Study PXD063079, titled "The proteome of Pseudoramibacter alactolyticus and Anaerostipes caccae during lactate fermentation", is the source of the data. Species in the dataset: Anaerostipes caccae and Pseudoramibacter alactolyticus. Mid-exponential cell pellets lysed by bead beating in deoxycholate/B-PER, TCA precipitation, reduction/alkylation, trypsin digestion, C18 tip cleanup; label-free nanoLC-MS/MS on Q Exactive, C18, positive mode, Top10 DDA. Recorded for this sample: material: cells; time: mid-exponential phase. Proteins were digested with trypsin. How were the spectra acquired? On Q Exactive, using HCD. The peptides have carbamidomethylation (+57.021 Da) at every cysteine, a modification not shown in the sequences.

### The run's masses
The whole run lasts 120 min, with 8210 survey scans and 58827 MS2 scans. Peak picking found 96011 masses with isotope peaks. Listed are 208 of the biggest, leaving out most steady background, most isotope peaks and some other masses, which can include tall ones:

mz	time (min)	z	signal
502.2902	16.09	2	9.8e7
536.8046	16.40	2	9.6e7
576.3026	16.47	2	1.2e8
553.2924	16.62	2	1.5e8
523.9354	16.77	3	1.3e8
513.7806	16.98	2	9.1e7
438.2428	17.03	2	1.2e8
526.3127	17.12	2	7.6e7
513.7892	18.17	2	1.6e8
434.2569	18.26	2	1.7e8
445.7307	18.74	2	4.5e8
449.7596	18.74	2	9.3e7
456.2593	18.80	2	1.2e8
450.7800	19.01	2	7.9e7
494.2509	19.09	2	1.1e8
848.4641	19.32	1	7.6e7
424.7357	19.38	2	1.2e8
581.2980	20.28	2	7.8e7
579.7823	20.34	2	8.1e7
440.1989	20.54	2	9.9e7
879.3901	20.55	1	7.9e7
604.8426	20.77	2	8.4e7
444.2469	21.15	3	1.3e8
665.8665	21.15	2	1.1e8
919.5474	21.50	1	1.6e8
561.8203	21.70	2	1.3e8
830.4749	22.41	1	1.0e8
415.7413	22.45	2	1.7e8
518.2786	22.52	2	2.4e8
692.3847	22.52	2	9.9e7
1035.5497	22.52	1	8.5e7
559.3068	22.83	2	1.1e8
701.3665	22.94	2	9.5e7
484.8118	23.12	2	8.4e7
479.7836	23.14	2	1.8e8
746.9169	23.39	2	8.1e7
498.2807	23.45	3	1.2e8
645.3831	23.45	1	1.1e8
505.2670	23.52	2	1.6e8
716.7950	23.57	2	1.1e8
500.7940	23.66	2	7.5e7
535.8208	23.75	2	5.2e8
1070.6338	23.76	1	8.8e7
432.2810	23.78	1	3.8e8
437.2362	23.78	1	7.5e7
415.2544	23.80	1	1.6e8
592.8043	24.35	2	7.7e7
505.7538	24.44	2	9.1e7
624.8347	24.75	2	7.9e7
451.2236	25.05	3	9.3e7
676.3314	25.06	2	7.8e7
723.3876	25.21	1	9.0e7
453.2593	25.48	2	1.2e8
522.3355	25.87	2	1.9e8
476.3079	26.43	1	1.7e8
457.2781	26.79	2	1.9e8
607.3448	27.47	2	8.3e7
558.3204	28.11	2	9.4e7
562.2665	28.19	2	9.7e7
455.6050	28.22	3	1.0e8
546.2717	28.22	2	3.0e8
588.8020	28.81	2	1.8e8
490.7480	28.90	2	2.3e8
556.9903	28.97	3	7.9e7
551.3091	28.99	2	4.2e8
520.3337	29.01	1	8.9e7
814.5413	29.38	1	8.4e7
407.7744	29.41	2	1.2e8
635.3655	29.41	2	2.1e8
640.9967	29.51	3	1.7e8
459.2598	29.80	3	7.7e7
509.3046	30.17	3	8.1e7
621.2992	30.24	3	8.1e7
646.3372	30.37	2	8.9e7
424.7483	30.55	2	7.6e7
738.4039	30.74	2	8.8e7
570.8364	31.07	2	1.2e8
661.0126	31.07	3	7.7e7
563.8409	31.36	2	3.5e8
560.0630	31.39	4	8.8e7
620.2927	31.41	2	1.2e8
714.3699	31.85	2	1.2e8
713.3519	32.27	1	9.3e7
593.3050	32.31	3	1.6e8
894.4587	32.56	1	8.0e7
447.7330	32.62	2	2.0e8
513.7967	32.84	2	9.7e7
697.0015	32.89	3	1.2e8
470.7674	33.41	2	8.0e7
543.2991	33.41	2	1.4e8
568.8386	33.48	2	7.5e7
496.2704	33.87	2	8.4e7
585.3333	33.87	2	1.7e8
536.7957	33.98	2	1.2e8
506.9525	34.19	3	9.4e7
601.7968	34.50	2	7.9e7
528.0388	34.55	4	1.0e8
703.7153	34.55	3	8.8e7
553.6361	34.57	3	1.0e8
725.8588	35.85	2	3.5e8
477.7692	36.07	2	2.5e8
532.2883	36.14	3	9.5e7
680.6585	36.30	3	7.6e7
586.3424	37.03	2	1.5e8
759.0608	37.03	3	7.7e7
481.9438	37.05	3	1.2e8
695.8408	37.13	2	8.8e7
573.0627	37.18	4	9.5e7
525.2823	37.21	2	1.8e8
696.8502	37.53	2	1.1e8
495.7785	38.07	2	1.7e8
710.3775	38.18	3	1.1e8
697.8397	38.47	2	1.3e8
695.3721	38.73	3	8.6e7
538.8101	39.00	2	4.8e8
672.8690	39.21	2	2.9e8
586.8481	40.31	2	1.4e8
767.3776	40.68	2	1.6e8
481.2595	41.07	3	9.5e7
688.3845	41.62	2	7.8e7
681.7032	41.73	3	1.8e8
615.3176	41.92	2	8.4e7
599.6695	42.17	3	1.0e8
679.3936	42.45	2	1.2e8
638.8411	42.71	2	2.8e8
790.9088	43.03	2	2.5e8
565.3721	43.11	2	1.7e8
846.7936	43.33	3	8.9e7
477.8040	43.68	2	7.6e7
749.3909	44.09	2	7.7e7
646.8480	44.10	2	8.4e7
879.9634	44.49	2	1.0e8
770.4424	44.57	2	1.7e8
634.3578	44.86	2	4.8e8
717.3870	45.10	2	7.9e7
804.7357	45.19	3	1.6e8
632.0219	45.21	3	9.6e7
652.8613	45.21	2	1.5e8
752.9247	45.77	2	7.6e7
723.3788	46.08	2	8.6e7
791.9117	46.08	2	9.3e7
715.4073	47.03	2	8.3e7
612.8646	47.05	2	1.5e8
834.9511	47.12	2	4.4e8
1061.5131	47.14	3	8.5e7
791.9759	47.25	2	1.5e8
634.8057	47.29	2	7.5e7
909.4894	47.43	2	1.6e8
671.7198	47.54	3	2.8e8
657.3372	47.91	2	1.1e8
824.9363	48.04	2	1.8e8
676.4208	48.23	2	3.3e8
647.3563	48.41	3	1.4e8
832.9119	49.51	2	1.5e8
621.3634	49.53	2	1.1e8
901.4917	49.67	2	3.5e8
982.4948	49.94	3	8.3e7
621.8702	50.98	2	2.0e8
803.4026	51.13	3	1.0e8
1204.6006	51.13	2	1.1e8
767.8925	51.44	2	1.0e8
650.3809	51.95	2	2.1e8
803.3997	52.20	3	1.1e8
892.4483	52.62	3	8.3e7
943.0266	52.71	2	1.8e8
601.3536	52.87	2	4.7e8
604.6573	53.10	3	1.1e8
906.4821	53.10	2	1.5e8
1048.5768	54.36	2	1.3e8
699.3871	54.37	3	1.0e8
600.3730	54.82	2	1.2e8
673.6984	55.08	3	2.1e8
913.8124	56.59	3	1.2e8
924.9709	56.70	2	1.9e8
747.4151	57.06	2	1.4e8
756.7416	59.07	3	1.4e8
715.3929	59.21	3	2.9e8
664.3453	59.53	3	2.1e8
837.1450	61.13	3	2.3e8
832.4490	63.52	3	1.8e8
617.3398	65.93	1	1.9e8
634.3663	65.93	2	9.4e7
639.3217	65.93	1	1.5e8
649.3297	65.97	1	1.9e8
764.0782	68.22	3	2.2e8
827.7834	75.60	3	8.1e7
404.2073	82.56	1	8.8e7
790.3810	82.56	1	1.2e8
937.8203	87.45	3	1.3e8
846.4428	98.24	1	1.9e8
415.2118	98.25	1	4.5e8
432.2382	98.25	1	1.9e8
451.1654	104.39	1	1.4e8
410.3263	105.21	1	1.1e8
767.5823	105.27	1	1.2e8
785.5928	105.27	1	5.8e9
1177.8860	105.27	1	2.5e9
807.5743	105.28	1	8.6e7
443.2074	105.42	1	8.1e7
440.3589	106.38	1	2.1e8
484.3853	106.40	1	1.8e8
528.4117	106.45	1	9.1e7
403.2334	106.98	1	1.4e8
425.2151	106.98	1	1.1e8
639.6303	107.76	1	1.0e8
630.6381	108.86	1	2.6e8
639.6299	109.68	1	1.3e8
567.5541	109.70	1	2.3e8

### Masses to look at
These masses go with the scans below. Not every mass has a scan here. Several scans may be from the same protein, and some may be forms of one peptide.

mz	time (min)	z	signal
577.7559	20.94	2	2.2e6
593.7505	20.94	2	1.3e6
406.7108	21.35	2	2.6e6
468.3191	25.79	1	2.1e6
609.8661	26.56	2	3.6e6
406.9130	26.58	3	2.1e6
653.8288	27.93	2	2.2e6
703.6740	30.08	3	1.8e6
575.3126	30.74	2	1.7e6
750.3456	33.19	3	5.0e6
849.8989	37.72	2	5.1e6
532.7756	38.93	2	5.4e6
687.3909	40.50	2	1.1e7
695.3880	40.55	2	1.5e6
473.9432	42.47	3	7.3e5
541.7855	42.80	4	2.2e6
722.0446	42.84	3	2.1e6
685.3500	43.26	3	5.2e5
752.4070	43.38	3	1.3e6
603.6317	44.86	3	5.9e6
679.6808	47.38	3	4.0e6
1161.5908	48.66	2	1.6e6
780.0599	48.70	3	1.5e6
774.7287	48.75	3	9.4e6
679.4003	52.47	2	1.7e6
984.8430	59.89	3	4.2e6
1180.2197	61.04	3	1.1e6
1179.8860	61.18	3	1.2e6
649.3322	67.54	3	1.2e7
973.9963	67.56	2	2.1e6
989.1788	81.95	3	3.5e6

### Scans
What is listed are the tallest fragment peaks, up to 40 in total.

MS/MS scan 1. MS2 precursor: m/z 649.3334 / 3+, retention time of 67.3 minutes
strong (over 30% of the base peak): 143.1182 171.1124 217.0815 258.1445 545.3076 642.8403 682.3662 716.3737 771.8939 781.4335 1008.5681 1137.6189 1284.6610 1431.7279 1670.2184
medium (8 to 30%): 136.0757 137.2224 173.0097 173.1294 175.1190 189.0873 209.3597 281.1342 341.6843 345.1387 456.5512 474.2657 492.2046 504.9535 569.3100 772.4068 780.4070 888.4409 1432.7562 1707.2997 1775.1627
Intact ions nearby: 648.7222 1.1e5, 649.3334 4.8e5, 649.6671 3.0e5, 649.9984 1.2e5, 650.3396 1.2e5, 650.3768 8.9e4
Assigned peaks:
- 143.1182: a2
- 171.1124: b2
- 175.1190: y1
- 189.0873: SE-CO internal
- 217.0815: SE internal
- 258.1445: b3
- 341.6843: y6++
- 345.1387: SEQ internal
- 474.2657: y4
- 545.3076: y5
- 569.3100: y10++
- 642.8403: y11++
- 682.3662: y6
- 716.3737: y12++
- 771.8939: y13-NH3++
- 780.4070: y13++
- 781.4335: y7
- 888.4409: y15++
- 1008.5681: y9
- 1137.6189: y10
- 1284.6610: y11
- 1431.7279: y12
Candidates, best first:
* AVSEQFFENLVHALGER (confidence 0.99)

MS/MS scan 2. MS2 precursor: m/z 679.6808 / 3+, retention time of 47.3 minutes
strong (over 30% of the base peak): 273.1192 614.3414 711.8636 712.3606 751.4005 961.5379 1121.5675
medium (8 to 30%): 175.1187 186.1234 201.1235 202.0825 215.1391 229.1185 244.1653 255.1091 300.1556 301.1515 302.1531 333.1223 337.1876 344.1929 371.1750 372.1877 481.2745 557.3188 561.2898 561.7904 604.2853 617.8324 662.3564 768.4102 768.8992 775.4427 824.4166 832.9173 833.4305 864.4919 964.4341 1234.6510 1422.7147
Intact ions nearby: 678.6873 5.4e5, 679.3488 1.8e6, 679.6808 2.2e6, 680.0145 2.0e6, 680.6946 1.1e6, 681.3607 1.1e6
Assigned peaks:
- 175.1187: y1
- 201.1235: VE-CO internal
- 202.0825: SN internal
- 229.1185: VE internal
- 255.1091: b3-H2O
- 273.1192: b3
- 300.1556: EIG internal
- 301.1515: SNV internal
- 302.1531: IGM internal
- 344.1929: a4
- 371.1750: ICP internal
- 372.1877: b4
- 481.2745: y8++
- 557.3188: y4
- 561.2898: y9++
- 561.7904: y9++ 13C
- 614.3414: y5
- 617.8324: y10++
- 711.8636: y12++
- 712.3606: y12++ 13C
- 751.4005: y6
- 768.4102: y13++
- 824.4166: y14-NH3++
- 832.9173: y14++
- 864.4919: y7
- 961.5379: y8
- 1121.5675: y9
- 1234.6510: y10
Candidates, best first:
* ASNVEIGMICPLHGPVWR picked at isotope +1 (confidence 0.99)

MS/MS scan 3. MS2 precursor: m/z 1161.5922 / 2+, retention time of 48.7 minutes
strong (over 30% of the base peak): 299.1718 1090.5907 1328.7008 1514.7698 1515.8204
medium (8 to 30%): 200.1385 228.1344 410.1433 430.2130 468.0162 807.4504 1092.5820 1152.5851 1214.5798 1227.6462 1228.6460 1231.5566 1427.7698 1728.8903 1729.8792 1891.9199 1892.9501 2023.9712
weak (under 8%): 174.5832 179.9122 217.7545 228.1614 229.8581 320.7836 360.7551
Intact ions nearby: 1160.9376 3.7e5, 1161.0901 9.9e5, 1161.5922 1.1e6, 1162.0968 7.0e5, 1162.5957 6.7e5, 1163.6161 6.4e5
Assigned peaks:
- 200.1385: a2
- 228.1344: b2
- 299.1718: b3
- 430.2130: b4
- 807.4504: y7
- 1090.5907: y10
- 1152.5851: precursor-NH3++
- 1227.6462: y11
- 1228.6460: y11 13C
- 1328.7008: y12
- 1427.7698: y13
- 1728.8903: y16
- 1729.8792: y16 13C
Candidates, best first:
* NIAMYDVSVTHPSVVVSEAFR picked at isotope +1 (confidence 0.99)

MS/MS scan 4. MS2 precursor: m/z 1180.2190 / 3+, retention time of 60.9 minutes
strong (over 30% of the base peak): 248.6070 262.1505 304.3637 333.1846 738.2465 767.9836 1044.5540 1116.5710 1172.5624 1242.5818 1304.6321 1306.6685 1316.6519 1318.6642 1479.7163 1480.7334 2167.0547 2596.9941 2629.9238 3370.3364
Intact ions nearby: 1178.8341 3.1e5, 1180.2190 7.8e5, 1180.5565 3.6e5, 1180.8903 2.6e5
Assigned peaks:
- 262.1505: y2
- 333.1846: y3
- 1044.5540: y10
- 1172.5624: y22++
- 1316.6519: y13
- 1479.7163: y14
Candidates, best first:
* WSTYEPEDQGVM(+15.99)IAYASIYGNTENAANVLASR picked at isotope +2 (confidence 0.40)
* W(+15.99)STYEPEDQGVMIAYASIYGNTENAANVLASR picked at isotope +2 (confidence 0.10)
* other (confidence 0.50)
The doubt is over which residue is modified.

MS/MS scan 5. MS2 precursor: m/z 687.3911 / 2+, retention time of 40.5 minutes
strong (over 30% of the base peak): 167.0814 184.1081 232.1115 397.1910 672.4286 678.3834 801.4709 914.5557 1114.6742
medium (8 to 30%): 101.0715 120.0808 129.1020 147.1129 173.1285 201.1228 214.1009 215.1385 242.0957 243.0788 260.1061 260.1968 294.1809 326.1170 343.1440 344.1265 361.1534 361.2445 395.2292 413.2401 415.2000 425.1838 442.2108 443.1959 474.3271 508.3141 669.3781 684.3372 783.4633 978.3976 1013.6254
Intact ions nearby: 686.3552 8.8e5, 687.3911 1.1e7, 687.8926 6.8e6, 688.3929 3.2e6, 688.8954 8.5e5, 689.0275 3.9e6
Assigned peaks:
- 101.0715: a1
- 129.1020: y1-H2O
- 147.1129: y1
- 173.1285: TV-CO internal
- 201.1228: TV internal
- 215.1385: TI internal
- 232.1115: a2
- 242.0957: b2-H2O
- 243.0788: b2-NH3
- 260.1061: b2
- 260.1968: y2
- 343.1440: b3-H2O
- 344.1265: b3-NH3
- 361.1534: b3
- 361.2445: y3
- 413.2401: PTIT internal
- 442.2108: b4-H2O
- 443.1959: b4-NH3
- 474.3271: y4
- 672.4286: y6
- 678.3834: precursor-H2O++
- 684.3372: b6-H2O
- 783.4633: y7-H2O
- 801.4709: y7
- 914.5557: y8
- 1013.6254: y9
- 1114.6742: y10
Candidates, best first:
* QMTVLEPTITIK (confidence 0.99)

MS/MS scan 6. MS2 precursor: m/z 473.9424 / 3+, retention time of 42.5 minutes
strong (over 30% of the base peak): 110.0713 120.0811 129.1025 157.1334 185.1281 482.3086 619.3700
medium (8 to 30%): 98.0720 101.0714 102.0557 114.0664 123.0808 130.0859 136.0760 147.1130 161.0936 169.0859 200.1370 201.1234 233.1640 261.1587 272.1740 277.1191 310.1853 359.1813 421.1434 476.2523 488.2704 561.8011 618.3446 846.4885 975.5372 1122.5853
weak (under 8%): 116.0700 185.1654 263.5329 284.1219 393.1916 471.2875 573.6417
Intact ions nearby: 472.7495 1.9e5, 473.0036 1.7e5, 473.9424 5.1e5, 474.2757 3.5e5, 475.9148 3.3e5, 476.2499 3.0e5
Assigned peaks:
- 102.0557: Imm-E
- 110.0713: Imm-H
- 120.0811: Imm-F
- 157.1334: a2
- 185.1281: b2
- 233.1640: LF-CO internal
- 261.1587: LF internal
- 272.1740: y2
- 277.1191: FE internal
- 310.1853: y5++
- 482.3086: y4
- 488.2704: y8++
- 561.8011: y9++
- 618.3446: y10++
- 619.3700: y5
- 846.4885: y7
- 975.5372: y8
- 1122.5853: y9
Candidates, best first:
* LALFENIHPIPR (confidence 0.99)

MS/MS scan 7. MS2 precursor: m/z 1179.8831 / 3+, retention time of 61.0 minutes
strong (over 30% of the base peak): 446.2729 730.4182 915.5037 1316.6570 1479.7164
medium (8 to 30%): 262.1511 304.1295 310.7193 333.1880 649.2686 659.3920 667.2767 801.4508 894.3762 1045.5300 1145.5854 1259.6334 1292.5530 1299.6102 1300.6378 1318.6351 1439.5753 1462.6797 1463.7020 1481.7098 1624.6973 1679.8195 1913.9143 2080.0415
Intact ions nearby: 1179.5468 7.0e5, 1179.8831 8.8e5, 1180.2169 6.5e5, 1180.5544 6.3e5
Assigned peaks:
- 262.1511: y2
- 333.1880: y3
- 446.2729: y4
- 649.2686: b5-H2O
- 659.3920: y6
- 667.2767: b5
- 730.4182: y7
- 801.4508: y8
- 915.5037: y9
- 1145.5854: y11
- 1259.6334: y12
- 1292.5530: b11
- 1299.6102: y13-NH3
- 1316.6570: y13
- 1439.5753: b12
- 1462.6797: y14-NH3
- 1479.7164: y14
- 1679.8195: y16
- 1913.9143: y18
- 2080.0415: y20-H2O
Candidates, best first:
* WSTYEPEDQGVM(+15.99)IAYASIYGNTENAANVLASR picked at isotope +1 (confidence 0.90)
* WSTYEP(+15.99)EDQGVMIAYASIYGNTENAANVLASR picked at isotope +1 (confidence 0.05)
The doubt is over which residue is modified.

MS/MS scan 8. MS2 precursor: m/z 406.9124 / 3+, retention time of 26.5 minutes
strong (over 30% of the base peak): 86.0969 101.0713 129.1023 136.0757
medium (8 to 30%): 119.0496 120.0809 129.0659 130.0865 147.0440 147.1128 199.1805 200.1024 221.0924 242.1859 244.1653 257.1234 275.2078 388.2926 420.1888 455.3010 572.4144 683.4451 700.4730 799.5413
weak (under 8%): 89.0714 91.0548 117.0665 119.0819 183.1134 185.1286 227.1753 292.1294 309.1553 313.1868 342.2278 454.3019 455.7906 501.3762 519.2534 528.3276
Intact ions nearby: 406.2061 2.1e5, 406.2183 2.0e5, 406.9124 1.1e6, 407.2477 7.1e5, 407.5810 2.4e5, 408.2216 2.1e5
Assigned peaks:
- 86.0969: Imm-L/I
- 101.0713: Imm-Q
- 129.0659: GA internal
- 129.1023: y1-H2O
- 130.0865: y1-NH3
- 136.0757: Imm-Y
- 147.1128: y1
- 185.1286: AL internal
- 199.1805: LL-CO internal
- 200.1024: AQ internal
- 221.0924: b2
- 227.1753: LL internal
- 242.1859: LK internal
- 257.1234: GAQ internal
- 275.2078: y2
- 292.1294: b3
- 313.1868: QAL internal
- 342.2278: y6-NH3++
- 388.2926: y3
- 420.1888: b4
- 455.7906: y8-NH3++
- 501.3762: y4
- 519.2534: b5
- 528.3276: y10++
- 572.4144: y5
- 683.4451: y6-NH3
- 700.4730: y6
- 799.5413: y7
Candidates, best first:
* YGAQVQALLKK (confidence 0.99)

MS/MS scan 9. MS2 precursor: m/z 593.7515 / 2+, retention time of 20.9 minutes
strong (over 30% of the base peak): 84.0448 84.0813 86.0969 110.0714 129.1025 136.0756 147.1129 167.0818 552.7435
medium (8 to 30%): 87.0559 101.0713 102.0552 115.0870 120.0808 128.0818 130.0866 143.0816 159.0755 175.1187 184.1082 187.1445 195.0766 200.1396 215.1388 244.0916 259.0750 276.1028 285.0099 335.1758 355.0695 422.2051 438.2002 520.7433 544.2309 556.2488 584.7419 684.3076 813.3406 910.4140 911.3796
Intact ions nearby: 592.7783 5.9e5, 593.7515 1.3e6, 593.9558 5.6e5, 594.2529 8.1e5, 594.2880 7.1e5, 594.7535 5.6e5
Assigned peaks:
- 84.0448: Imm-E-H2O
- 84.0813: Imm-K-NH3
- 87.0559: Imm-N
- 101.0713: a1
- 102.0552: Imm-E
- 129.1025: y1-H2O
- 130.0866: y1-NH3
- 147.1129: y1
- 259.0750: b2-NH3
- 276.1028: b2
- 335.1758: y3
- 422.2051: y4
- 584.7419: precursor-H2O++
- 911.3796: y8
Candidates, best first:
* QM(+15.99)NEM(+15.99)VSGMK (confidence 0.85)
* other (confidence 0.15)

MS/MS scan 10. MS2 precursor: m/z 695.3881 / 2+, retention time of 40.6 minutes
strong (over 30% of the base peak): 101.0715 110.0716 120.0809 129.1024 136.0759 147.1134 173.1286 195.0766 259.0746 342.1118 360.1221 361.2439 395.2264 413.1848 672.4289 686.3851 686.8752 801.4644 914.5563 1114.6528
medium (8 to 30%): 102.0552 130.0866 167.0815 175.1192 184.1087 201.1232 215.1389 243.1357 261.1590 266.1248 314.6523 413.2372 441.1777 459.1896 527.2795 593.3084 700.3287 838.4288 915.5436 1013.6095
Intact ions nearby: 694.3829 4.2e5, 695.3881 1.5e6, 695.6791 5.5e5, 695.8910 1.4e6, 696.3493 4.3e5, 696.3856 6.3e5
Against scan 5, this peptide measures about 15.99 Da heavier. Shared peaks include that scan's y1, y3, y6, y7, y8, y9 and y10.
Assigned peaks:
- 101.0715: a1
- 102.0552: Imm-E
- 129.1024: y1-H2O
- 130.0866: y1-NH3
- 147.1134: y1
- 173.1286: TV-CO internal
- 201.1232: TV internal
- 215.1389: TI internal
- 243.1357: LE internal
- 259.0746: b2-NH3
- 360.1221: b3-NH3
- 361.2439: y3
- 413.2372: PTIT internal
- 459.1896: b4-NH3
- 672.4289: y6
- 686.3851: precursor-H2O++
- 686.8752: precursor-NH3++
- 700.3287: b6-H2O
- 801.4644: y7
- 914.5563: y8
- 1013.6095: y9
- 1114.6528: y10
Candidates, best first:
* QM(+15.99)TVLEPTITIK (confidence 0.99)

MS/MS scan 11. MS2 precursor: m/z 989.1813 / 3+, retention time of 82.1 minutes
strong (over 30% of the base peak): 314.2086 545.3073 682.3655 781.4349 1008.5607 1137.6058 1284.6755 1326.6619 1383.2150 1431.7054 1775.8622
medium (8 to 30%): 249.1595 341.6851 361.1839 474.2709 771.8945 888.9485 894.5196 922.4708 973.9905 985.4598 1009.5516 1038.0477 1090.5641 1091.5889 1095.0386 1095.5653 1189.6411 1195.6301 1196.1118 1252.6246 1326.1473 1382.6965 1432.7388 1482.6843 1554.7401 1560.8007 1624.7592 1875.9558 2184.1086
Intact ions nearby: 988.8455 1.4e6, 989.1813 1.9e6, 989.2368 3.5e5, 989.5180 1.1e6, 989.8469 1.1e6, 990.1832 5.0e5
Assigned peaks:
- 314.2086: b3
- 341.6851: y6++
- 361.1839: y3
- 474.2709: y4
- 545.3073: y5
- 682.3655: y6
- 771.8945: y13-NH3++
- 781.4349: y7
- 894.5196: y8
- 1008.5607: y9
- 1090.5641: b10
- 1095.0386: y19++
- 1137.6058: y10
- 1189.6411: b11
- 1252.6246: y22++
- 1284.6755: y11
- 1326.1473: y23++
- 1382.6965: y24++
- 1775.8622: y15
- 2184.1086: b19
Candidates, best first:
* TVLFDTVDKAVSEQFFENLVHALGER picked at isotope +1 (confidence 0.95)

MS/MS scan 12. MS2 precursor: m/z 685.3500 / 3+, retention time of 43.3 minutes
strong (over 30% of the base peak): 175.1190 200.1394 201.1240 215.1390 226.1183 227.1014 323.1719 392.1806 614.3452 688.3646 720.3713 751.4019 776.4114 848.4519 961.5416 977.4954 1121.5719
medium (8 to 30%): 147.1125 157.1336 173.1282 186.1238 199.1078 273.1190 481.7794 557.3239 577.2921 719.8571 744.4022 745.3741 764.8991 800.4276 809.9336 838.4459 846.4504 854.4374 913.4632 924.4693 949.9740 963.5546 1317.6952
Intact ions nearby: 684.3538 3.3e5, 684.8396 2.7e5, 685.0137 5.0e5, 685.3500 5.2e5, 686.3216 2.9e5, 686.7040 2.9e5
Assigned peaks:
- 175.1190: y1
- 273.1190: b3
- 557.3239: y4
- 614.3452: y5
- 719.8571: b13++
- 744.4022: y13-CH4SO++
- 751.4019: y6
- 776.4114: y13++
- 913.4632: b9-H2O
- 961.5416: y8
- 1121.5719: y9
- 1317.6952: y11-CH4SO
Candidates, best first:
* ASNVEIGM(+15.99)ICPLHGPVWR picked at isotope +2 (confidence 0.90)

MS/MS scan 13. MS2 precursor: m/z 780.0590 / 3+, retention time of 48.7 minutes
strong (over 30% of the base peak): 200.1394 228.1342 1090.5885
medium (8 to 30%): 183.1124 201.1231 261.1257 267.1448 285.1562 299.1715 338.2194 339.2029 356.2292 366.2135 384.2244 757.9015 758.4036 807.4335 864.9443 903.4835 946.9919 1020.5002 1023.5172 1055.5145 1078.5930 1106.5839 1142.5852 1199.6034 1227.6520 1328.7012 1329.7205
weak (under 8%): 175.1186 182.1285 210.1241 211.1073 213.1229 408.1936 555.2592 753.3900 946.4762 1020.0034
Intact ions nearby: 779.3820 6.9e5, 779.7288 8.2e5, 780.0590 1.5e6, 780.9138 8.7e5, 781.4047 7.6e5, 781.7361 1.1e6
Assigned peaks:
- 175.1186: y1
- 183.1124: VT-H2O internal
- 200.1394: a2
- 201.1231: VT internal
- 210.1241: b2-H2O
- 211.1073: b2-NH3
- 228.1342: b2
- 299.1715: b3
- 757.9015: y14++
- 758.4036: y14++ 13C
- 807.4335: y7
- 864.9443: b16++
- 946.4762: y17++
- 1020.0034: y18++
- 1020.5002: y18++ 13C
- 1023.5172: y19-CH4SO++
- 1055.5145: y19++
- 1090.5885: y10
- 1227.6520: y11
- 1328.7012: y12
Candidates, best first:
* NIAM(+15.99)YDVSVTHPSVVVSEAFR picked at isotope +1 (confidence 0.99)

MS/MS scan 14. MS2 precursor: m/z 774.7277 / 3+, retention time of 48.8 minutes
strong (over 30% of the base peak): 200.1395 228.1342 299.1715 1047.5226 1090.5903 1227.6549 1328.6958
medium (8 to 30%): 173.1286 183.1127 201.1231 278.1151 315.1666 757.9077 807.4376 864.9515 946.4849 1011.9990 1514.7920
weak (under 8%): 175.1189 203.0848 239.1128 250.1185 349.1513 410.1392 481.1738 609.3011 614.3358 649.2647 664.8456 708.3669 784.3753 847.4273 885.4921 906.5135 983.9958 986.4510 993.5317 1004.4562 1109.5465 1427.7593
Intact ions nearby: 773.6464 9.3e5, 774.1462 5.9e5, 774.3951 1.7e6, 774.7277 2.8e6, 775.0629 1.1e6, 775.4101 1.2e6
Assigned peaks:
- 173.1286: VT-CO internal
- 175.1189: y1
- 183.1127: VT-H2O internal
- 200.1395: a2
- 201.1231: VT internal
- 203.0848: AM internal
- 228.1342: b2
- 239.1128: TH internal
- 299.1715: b3
- 410.1392: MYD internal
- 481.1738: AMYD internal
- 609.3011: y5
- 614.3358: y11++
- 664.8456: y12++
- 708.3669: y6
- 757.9077: y14++
- 807.4376: y7
- 864.9515: y16++
- 906.5135: y8
- 946.4849: y17++
- 993.5317: y9
- 1011.9990: y18++
- 1047.5226: y19++
- 1090.5903: y10
- 1227.6549: y11
- 1328.6958: y12
- 1427.7593: y13
- 1514.7920: y14
Candidates, best first:
* NIAMYDVSVTHPSVVVSEAFR picked at isotope +1 (confidence 0.99)

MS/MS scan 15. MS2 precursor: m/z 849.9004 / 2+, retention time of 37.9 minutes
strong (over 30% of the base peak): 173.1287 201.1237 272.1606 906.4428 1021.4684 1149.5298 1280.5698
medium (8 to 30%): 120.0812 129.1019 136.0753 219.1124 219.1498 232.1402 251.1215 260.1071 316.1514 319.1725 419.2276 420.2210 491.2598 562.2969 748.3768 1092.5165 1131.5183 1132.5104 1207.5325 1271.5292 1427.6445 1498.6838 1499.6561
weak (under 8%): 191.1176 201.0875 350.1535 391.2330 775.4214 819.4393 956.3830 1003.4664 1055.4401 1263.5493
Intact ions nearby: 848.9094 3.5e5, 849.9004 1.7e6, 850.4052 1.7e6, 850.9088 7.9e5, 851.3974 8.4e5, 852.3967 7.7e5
Assigned peaks:
- 120.0812: Imm-F
- 173.1287: a2
- 191.1176: AF-CO internal
- 201.1237: b2
- 219.1124: AF internal
- 232.1402: y2
- 260.1071: MQ internal
- 272.1606: b3
- 319.1725: y3
- 350.1535: AFM internal
- 391.2330: a4
- 419.2276: b4
- 420.2210: y4
- 491.2598: y5
- 562.2969: y6
- 748.3768: y7
- 906.4428: y9
- 1003.4664: y10-H2O
- 1021.4684: y10
- 1131.5183: y11-H2O
- 1132.5104: y11-NH3
- 1149.5298: y11
- 1263.5493: y12-NH3
- 1280.5698: y12
- 1427.6445: y13
- 1498.6838: y14
Candidates, best first:
* TVAFMQN(+0.98)GTWAATSGR (confidence 0.99)

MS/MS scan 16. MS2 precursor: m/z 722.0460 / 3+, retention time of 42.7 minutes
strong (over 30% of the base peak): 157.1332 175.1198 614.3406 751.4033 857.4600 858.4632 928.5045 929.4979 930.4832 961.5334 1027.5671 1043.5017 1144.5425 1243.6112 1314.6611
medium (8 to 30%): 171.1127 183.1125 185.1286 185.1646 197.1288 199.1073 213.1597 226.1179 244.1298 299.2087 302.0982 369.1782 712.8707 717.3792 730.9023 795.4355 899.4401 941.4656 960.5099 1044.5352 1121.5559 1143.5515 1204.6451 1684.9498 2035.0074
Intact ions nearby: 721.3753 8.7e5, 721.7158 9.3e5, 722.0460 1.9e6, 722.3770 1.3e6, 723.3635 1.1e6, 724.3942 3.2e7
Assigned peaks:
- 175.1198: y1
- 183.1125: b2-NH3
- 614.3406: y5
- 751.4033: y6
- 930.4832: b9
- 961.5334: y8
- 1121.5559: y9
Candidates, best first:
* KASNVEIGMICPLHGPVWR (confidence 0.90)

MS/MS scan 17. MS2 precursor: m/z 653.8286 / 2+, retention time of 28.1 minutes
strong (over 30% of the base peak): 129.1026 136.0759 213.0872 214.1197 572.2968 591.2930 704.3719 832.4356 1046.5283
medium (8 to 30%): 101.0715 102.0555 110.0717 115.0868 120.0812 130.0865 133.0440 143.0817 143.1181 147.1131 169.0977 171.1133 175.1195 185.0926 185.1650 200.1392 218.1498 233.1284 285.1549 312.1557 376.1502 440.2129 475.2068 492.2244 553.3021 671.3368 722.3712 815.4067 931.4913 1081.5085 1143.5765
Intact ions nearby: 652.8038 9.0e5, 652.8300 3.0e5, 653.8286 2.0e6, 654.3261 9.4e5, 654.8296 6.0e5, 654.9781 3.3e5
Assigned peaks:
- 101.0715: Imm-Q
- 129.1026: y1-H2O
- 130.0865: y1-NH3
- 133.0440: Imm-C(cam)
- 136.0759: Imm-Y
- 147.1131: y1
- 185.0926: PD-CO internal
- 200.1392: y2-H2O
- 213.0872: PD internal
- 218.1498: y2
- 233.1284: a2
- 312.1557: PDV internal
- 376.1502: b3
- 440.2129: PDVQ internal
- 492.2244: y4
- 553.3021: PDVQI internal
- 572.2968: y10++
- 591.2930: y5
- 704.3719: y6
- 815.4067: y7-NH3
- 832.4356: y7
- 931.4913: y8
- 1046.5283: y9
- 1143.5765: y10
Candidates, best first:
* YPDVQIVCNAK (confidence 0.99)

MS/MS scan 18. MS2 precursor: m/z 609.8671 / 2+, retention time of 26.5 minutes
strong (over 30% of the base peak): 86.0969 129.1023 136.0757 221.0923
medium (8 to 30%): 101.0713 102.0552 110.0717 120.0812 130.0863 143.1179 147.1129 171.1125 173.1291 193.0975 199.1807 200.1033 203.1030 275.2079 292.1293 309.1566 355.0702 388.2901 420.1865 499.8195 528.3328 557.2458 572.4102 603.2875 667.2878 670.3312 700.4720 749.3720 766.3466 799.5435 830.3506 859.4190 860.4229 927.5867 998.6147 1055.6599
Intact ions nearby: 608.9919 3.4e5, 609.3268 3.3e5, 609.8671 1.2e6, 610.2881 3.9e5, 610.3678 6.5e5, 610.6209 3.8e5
Same neutral mass as scan 8, in a different charge state and at about the same time. The peaks in common include that scan's b4, y1, y2, y3, y5, y6, y7 and y10++.
Assigned peaks:
- 86.0969: Imm-L/I
- 101.0713: Imm-Q
- 129.1023: y1-H2O
- 130.0863: y1-NH3
- 136.0757: Imm-Y
- 147.1129: y1
- 193.0975: a2
- 200.1033: AQ internal
- 221.0923: b2
- 275.2079: y2
- 292.1293: b3
- 388.2901: y3
- 420.1865: b4
- 499.8195: y9++
- 528.3328: y10++
- 572.4102: y5
- 700.4720: y6
- 799.5435: y7
- 927.5867: y8
- 1055.6599: y10
Candidates, best first:
* YGAQVQALLKK (confidence 0.99)
Probable second peptide in the scan: ANAHYIVTEYGM(+15.99)ANMK [z=3] - b5 557.2458, y6 667.2878, b6 670.3312, y7 830.3506

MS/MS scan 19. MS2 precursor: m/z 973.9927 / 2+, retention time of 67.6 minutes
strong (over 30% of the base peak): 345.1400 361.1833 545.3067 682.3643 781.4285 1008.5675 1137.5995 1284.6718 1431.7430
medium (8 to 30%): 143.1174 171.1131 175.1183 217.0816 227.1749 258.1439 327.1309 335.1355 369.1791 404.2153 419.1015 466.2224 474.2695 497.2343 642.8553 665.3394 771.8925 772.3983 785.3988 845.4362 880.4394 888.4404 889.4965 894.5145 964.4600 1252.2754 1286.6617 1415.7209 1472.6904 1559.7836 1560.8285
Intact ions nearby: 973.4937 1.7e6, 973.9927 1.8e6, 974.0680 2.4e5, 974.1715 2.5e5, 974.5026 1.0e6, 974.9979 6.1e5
Assigned peaks:
- 143.1174: a2
- 171.1131: b2
- 175.1183: y1
- 217.0816: SE internal
- 258.1439: b3
- 327.1309: SEQ-H2O internal
- 345.1400: SEQ internal
- 361.1833: y3
- 369.1791: b4-H2O
- 474.2695: y4
- 497.2343: b5-H2O
- 545.3067: y5
- 665.3394: y6-NH3
- 682.3643: y6
- 771.8925: y13-NH3++
- 772.3983: y13-NH3++ 13C
- 781.4285: y7
- 888.4404: y15++
- 894.5145: y8
- 1008.5675: y9
- 1137.5995: y10
- 1284.6718: y11
- 1431.7430: y12
- 1559.7836: y13
Candidates, best first:
* AVSEQFFENLVHALGER picked at isotope +1 (confidence 0.99)

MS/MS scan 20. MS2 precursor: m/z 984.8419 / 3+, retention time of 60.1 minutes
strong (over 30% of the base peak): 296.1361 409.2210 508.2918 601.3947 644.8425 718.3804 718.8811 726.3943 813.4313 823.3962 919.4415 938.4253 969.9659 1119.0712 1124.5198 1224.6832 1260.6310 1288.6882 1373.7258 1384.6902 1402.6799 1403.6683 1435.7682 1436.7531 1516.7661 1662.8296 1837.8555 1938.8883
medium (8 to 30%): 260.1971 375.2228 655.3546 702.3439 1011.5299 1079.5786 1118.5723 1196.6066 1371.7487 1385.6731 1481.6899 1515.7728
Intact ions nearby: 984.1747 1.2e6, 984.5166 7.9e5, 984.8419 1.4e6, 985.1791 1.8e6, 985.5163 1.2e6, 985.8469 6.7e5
Assigned peaks:
- 260.1971: y2
- 296.1361: b3
- 375.2228: y3
- 409.2210: b4
- 508.2918: b5
- 601.3947: y5
- 644.8425: y11++
- 655.3546: b6
- 718.3804: y12++
- 718.8811: y12++ 13C
- 726.3943: b7
- 813.4313: b8
- 823.3962: b16-NH3++
- 1011.5299: b10
- 1224.6832: y11-CH4SO
- 1288.6882: y11
- 1371.7487: y12-CH4SO
- 1385.6731: b14-NH3
- 1402.6799: b14
- 1435.7682: y12
- 1515.7728: b15
- 1516.7661: b15 13C
- 1662.8296: b16
Candidates, best first:
* ASHLVFASPTYNGGIFPNM(+15.99)ETVLLDLK picked at isotope +2 (confidence 0.75)
* ASHLVFASPTYN(+0.98)GGIFPNM(+15.99)ETVLLDLK picked at isotope +1 (confidence 0.20)
A deamidated peptide is hard to tell from a heavier isotope of the unmodified one.

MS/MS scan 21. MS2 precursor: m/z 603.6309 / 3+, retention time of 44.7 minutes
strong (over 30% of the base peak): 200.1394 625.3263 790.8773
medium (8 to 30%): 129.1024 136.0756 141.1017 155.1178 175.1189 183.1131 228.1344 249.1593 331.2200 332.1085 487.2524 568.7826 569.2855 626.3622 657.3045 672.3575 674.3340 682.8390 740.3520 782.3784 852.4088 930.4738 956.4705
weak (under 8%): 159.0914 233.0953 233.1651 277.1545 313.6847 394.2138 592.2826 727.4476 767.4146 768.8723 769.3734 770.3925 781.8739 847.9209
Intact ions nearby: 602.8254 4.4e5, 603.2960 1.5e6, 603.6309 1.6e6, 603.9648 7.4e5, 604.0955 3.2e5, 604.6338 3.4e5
Assigned peaks:
- 136.0756: Imm-Y
- 159.0914: Imm-W
- 175.1189: y1
- 200.1394: a2
- 228.1344: b2
- 249.1593: LY-CO internal
- 277.1545: LY internal
- 331.2200: y2
- 332.1085: TDD internal
- 394.2138: y7++
- 487.2524: y8++
- 568.7826: y9++
- 569.2855: y9++ 13C
- 625.3263: y10++
- 657.3045: y6-NH3
- 674.3340: y6
- 682.8390: y11++
- 740.3520: y12++
- 770.3925: y7-NH3
- 781.8739: y13-H2O++
- 782.3784: y13-H2O++ 13C
- 790.8773: y13++
- 956.4705: y8-NH3
Candidates, best first:
* NITDDLYWIGGNDRR picked at isotope +1 (confidence 0.99)

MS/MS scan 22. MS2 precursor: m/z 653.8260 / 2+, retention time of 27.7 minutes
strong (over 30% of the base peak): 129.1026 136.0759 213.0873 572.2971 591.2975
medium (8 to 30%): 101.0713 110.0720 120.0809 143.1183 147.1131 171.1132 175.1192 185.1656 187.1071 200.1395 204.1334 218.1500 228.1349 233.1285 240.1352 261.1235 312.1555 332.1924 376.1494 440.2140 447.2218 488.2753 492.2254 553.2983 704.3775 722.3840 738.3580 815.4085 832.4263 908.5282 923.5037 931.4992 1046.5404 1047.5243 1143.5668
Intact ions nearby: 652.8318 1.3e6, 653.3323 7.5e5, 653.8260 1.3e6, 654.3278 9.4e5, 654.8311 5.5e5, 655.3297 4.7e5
The same precursor as scan 17 and at about the same time. Recurring here: that scan's y4, y5, y6, y7, y8, y9, y10 and y10++.
Assigned peaks:
- 101.0713: Imm-Q
- 129.1026: y1-H2O
- 136.0759: Imm-Y
- 147.1131: y1
- 200.1395: y2-H2O
- 213.0873: PD internal
- 218.1500: y2
- 228.1349: VQ internal
- 233.1285: a2
- 261.1235: b2
- 312.1555: PDV internal
- 332.1924: y3
- 376.1494: b3
- 440.2140: PDVQ internal
- 492.2254: y4
- 553.2983: PDVQI internal
- 572.2971: y10++
- 591.2975: y5
- 704.3775: y6
- 815.4085: y7-NH3
- 832.4263: y7
- 931.4992: y8
- 1046.5404: y9
- 1143.5668: y10
Candidates, best first:
* YPDVQIVCNAK (confidence 0.99)

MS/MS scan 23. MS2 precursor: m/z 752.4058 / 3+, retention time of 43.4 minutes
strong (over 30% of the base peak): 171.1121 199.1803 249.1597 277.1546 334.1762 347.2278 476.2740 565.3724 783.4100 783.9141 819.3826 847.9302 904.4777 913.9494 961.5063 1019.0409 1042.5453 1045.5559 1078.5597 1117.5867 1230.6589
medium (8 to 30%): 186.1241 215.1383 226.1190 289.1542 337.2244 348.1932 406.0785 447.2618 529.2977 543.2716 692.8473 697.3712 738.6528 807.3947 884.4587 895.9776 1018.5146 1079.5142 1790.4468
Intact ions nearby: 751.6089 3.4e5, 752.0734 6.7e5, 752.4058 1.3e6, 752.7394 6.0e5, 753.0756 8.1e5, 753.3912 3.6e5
Assigned peaks:
- 171.1121: b2
- 186.1241: GK internal
- 249.1597: YL-CO internal
- 277.1546: YL internal
- 334.1762: b3
- 347.2278: y3
- 348.1932: AYL internal
- 447.2618: b4
- 476.2740: y4
- 697.3712: y12++
- 783.4100: y14++
- 783.9141: y14++ 13C
- 847.9302: y15++
- 895.9776: y16-NH3++
- 904.4777: y16++
- 1042.5453: y18++
- 1045.5559: y9
- 1230.6589: y11
Candidates, best first:
* VAYLIEATYGKDQNLVETVK picked at isotope +1 (confidence 0.99)

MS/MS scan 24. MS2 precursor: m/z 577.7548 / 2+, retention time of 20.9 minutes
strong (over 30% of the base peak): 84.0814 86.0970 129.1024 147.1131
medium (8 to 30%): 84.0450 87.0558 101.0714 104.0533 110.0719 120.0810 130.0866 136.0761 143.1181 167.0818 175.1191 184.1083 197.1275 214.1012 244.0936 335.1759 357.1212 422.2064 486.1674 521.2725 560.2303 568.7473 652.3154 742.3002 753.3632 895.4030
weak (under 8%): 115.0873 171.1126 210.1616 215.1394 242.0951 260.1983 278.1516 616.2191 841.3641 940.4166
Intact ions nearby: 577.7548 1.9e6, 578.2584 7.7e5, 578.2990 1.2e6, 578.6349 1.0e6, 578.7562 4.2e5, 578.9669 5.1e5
Compared with scan 9, this peptide measures about 31.99 Da lighter. The peaks in common include scan 9's y1, y3 and y4.
Assigned peaks:
- 84.0450: Imm-E-H2O
- 84.0814: Imm-K-NH3
- 87.0558: Imm-N
- 101.0714: a1
- 104.0533: Imm-M
- 129.1024: y1-H2O
- 130.0866: y1-NH3
- 147.1131: y1
- 242.0951: b2-H2O
- 278.1516: y2
- 335.1759: y3
- 357.1212: b3-NH3
- 422.2064: y4
- 486.1674: b4-NH3
- 521.2725: y5
- 568.7473: precursor-H2O++
- 616.2191: b5-H2O
- 652.3154: y6
- 895.4030: y8
Candidates, best first:
* QMNEMVSGMK (confidence 0.99)

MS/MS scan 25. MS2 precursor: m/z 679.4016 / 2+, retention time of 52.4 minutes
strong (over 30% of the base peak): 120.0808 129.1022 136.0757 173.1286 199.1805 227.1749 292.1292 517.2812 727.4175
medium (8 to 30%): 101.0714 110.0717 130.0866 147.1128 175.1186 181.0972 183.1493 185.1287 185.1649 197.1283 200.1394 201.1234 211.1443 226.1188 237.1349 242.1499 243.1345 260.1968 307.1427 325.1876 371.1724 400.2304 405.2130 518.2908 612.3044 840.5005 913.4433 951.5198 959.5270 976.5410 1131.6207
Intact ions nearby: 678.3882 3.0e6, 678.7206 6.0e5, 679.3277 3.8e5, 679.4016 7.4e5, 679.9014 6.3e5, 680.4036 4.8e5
Assigned peaks:
- 101.0714: Imm-Q
- 129.1022: y1-H2O
- 130.0866: y1-NH3
- 136.0757: Imm-Y
- 147.1128: y1
- 183.1493: LP-CO internal
- 199.1805: a2
- 211.1443: LP internal
- 227.1749: b2
- 242.1499: QL internal
- 292.1292: YQ internal
- 307.1427: y2
- 371.1724: PLC internal
- 405.2130: IYQ internal
- 517.2812: y4
- 727.4175: y6
- 840.5005: y7
- 1131.6207: y9
Candidates, best first:
* LIYQLPLPLCK (confidence 0.99)

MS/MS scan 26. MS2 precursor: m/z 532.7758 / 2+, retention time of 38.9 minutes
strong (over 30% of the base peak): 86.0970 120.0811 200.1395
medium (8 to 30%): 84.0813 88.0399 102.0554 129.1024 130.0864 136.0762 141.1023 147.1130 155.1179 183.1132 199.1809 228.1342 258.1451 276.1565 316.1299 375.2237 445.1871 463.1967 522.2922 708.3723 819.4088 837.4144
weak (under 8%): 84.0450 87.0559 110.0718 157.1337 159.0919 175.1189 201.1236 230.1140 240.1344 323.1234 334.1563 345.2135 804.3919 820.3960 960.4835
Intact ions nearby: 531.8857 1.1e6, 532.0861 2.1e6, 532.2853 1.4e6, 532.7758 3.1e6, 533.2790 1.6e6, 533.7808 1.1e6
Assigned peaks:
- 84.0450: Imm-E-H2O
- 84.0813: Imm-K-NH3
- 86.0970: Imm-L/I
- 87.0559: a1
- 102.0554: Imm-E
- 120.0811: Imm-F
- 129.1024: y1-H2O
- 130.0864: y1-NH3
- 147.1130: y1
- 159.0919: Imm-W
- 200.1395: a2
- 228.1342: b2
- 258.1451: y2-H2O
- 276.1565: y2
- 316.1299: EW internal
- 334.1563: WF internal
- 375.2237: y3
- 445.1871: EWF-H2O internal
- 463.1967: EWF internal
- 522.2922: y4
- 708.3723: y5
- 819.4088: y6-H2O
- 837.4144: y6
Candidates, best first:
* NIEWFVEK (confidence 0.99)

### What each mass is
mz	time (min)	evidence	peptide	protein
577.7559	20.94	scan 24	QMNEMVSGMK	Metallo-beta-lactamase domain protein (B0MD69)
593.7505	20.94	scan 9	QM(+15.99)NEM(+15.99)VSGMK	Metallo-beta-lactamase domain protein (B0MD69)
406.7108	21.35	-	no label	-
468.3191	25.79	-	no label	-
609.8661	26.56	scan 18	YGAQVQALLKK	Metallo-beta-lactamase domain protein (B0MD69)
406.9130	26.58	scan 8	YGAQVQALLKK	Metallo-beta-lactamase domain protein (B0MD69)
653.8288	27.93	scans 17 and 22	YPDVQIVCNAK	Metallo-beta-lactamase domain protein (B0MD69)
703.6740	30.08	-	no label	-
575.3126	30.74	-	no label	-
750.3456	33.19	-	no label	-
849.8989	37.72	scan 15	TVAFMQN(+0.98)GTWAATSGR	Metallo-beta-lactamase domain protein (B0MD69)
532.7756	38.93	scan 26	NIEWFVEK	Metallo-beta-lactamase domain protein (B0MD69)
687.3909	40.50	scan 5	QMTVLEPTITIK	Metallo-beta-lactamase domain protein (B0MD69)
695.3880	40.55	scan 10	QM(+15.99)TVLEPTITIK	Metallo-beta-lactamase domain protein (B0MD69)
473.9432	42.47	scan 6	LALFENIHPIPR	a variant or close relative of Metallo-beta-lactamase domain protein (B0MD69)
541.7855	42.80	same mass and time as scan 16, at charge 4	KASNVEIGMICPLHGPVWR	Metallo-beta-lactamase domain protein (B0MD69)
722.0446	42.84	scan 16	KASNVEIGMICPLHGPVWR	Metallo-beta-lactamase domain protein (B0MD69)
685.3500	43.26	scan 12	ASNVEIGM(+15.99)ICPLHGPVWR picked at isotope +2	Metallo-beta-lactamase domain protein (B0MD69)
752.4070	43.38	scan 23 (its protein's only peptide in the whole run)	VAYLIEATYGKDQNLVETVK picked at isotope +1	Carbohydrate diacid regulator (B0MH14) (rests on one peptide)
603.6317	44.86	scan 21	NITDDLYWIGGNDRR picked at isotope +1	Metallo-beta-lactamase domain protein (B0MD69)
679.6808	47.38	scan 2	ASNVEIGMICPLHGPVWR picked at isotope +1	Metallo-beta-lactamase domain protein (B0MD69)
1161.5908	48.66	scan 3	NIAMYDVSVTHPSVVVSEAFR picked at isotope +1	Metallo-beta-lactamase domain protein (B0MD69)
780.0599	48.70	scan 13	NIAM(+15.99)YDVSVTHPSVVVSEAFR picked at isotope +1	Metallo-beta-lactamase domain protein (B0MD69)
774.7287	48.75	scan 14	NIAMYDVSVTHPSVVVSEAFR picked at isotope +1	Metallo-beta-lactamase domain protein (B0MD69)
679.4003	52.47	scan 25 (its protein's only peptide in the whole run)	LIYQLPLPLCK	Carbohydrate diacid regulator (B0MH14) (rests on one peptide)
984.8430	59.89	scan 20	ASHLVFASPTYNGGIFPNM(+15.99)ETVLLDLK picked at isotope +2 (uncertain)	Metallo-beta-lactamase domain protein (B0MD69)
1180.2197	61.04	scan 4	WSTYEPEDQGVM(+15.99)IAYASIYGNTENAANVLASR picked at isotope +2 (only a guess)	Metallo-beta-lactamase domain protein (B0MD69), if the peptide is right
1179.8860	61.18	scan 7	WSTYEPEDQGVM(+15.99)IAYASIYGNTENAANVLASR picked at isotope +1 (site uncertain)	Metallo-beta-lactamase domain protein (B0MD69)
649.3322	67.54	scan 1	AVSEQFFENLVHALGER	Metallo-beta-lactamase domain protein (B0MD69)
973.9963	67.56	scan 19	AVSEQFFENLVHALGER picked at isotope +1	Metallo-beta-lactamase domain protein (B0MD69)
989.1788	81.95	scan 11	TVLFDTVDKAVSEQFFENLVHALGER picked at isotope +1	Metallo-beta-lactamase domain protein (B0MD69)

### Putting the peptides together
- Scans 1, 2, 3, 5, 6, 7, 8, 9, 10, 11, 12, 13, 14, 15, 16, 17, 18, 19, 20, 21, 22, 24 and 26: 15 peptides of Metallo-beta-lactamase domain protein (ANACAC_01512, B0MD69, Anaerostipes caccae) or of its close relatives. Scan 4 may belong here too.
- Scans 23 and 25: 2 peptides of Carbohydrate diacid regulator (ANACAC_03251, B0MH14, Anaerostipes caccae). These scans cover residues 19-38 and 139-149 of its 237 residues.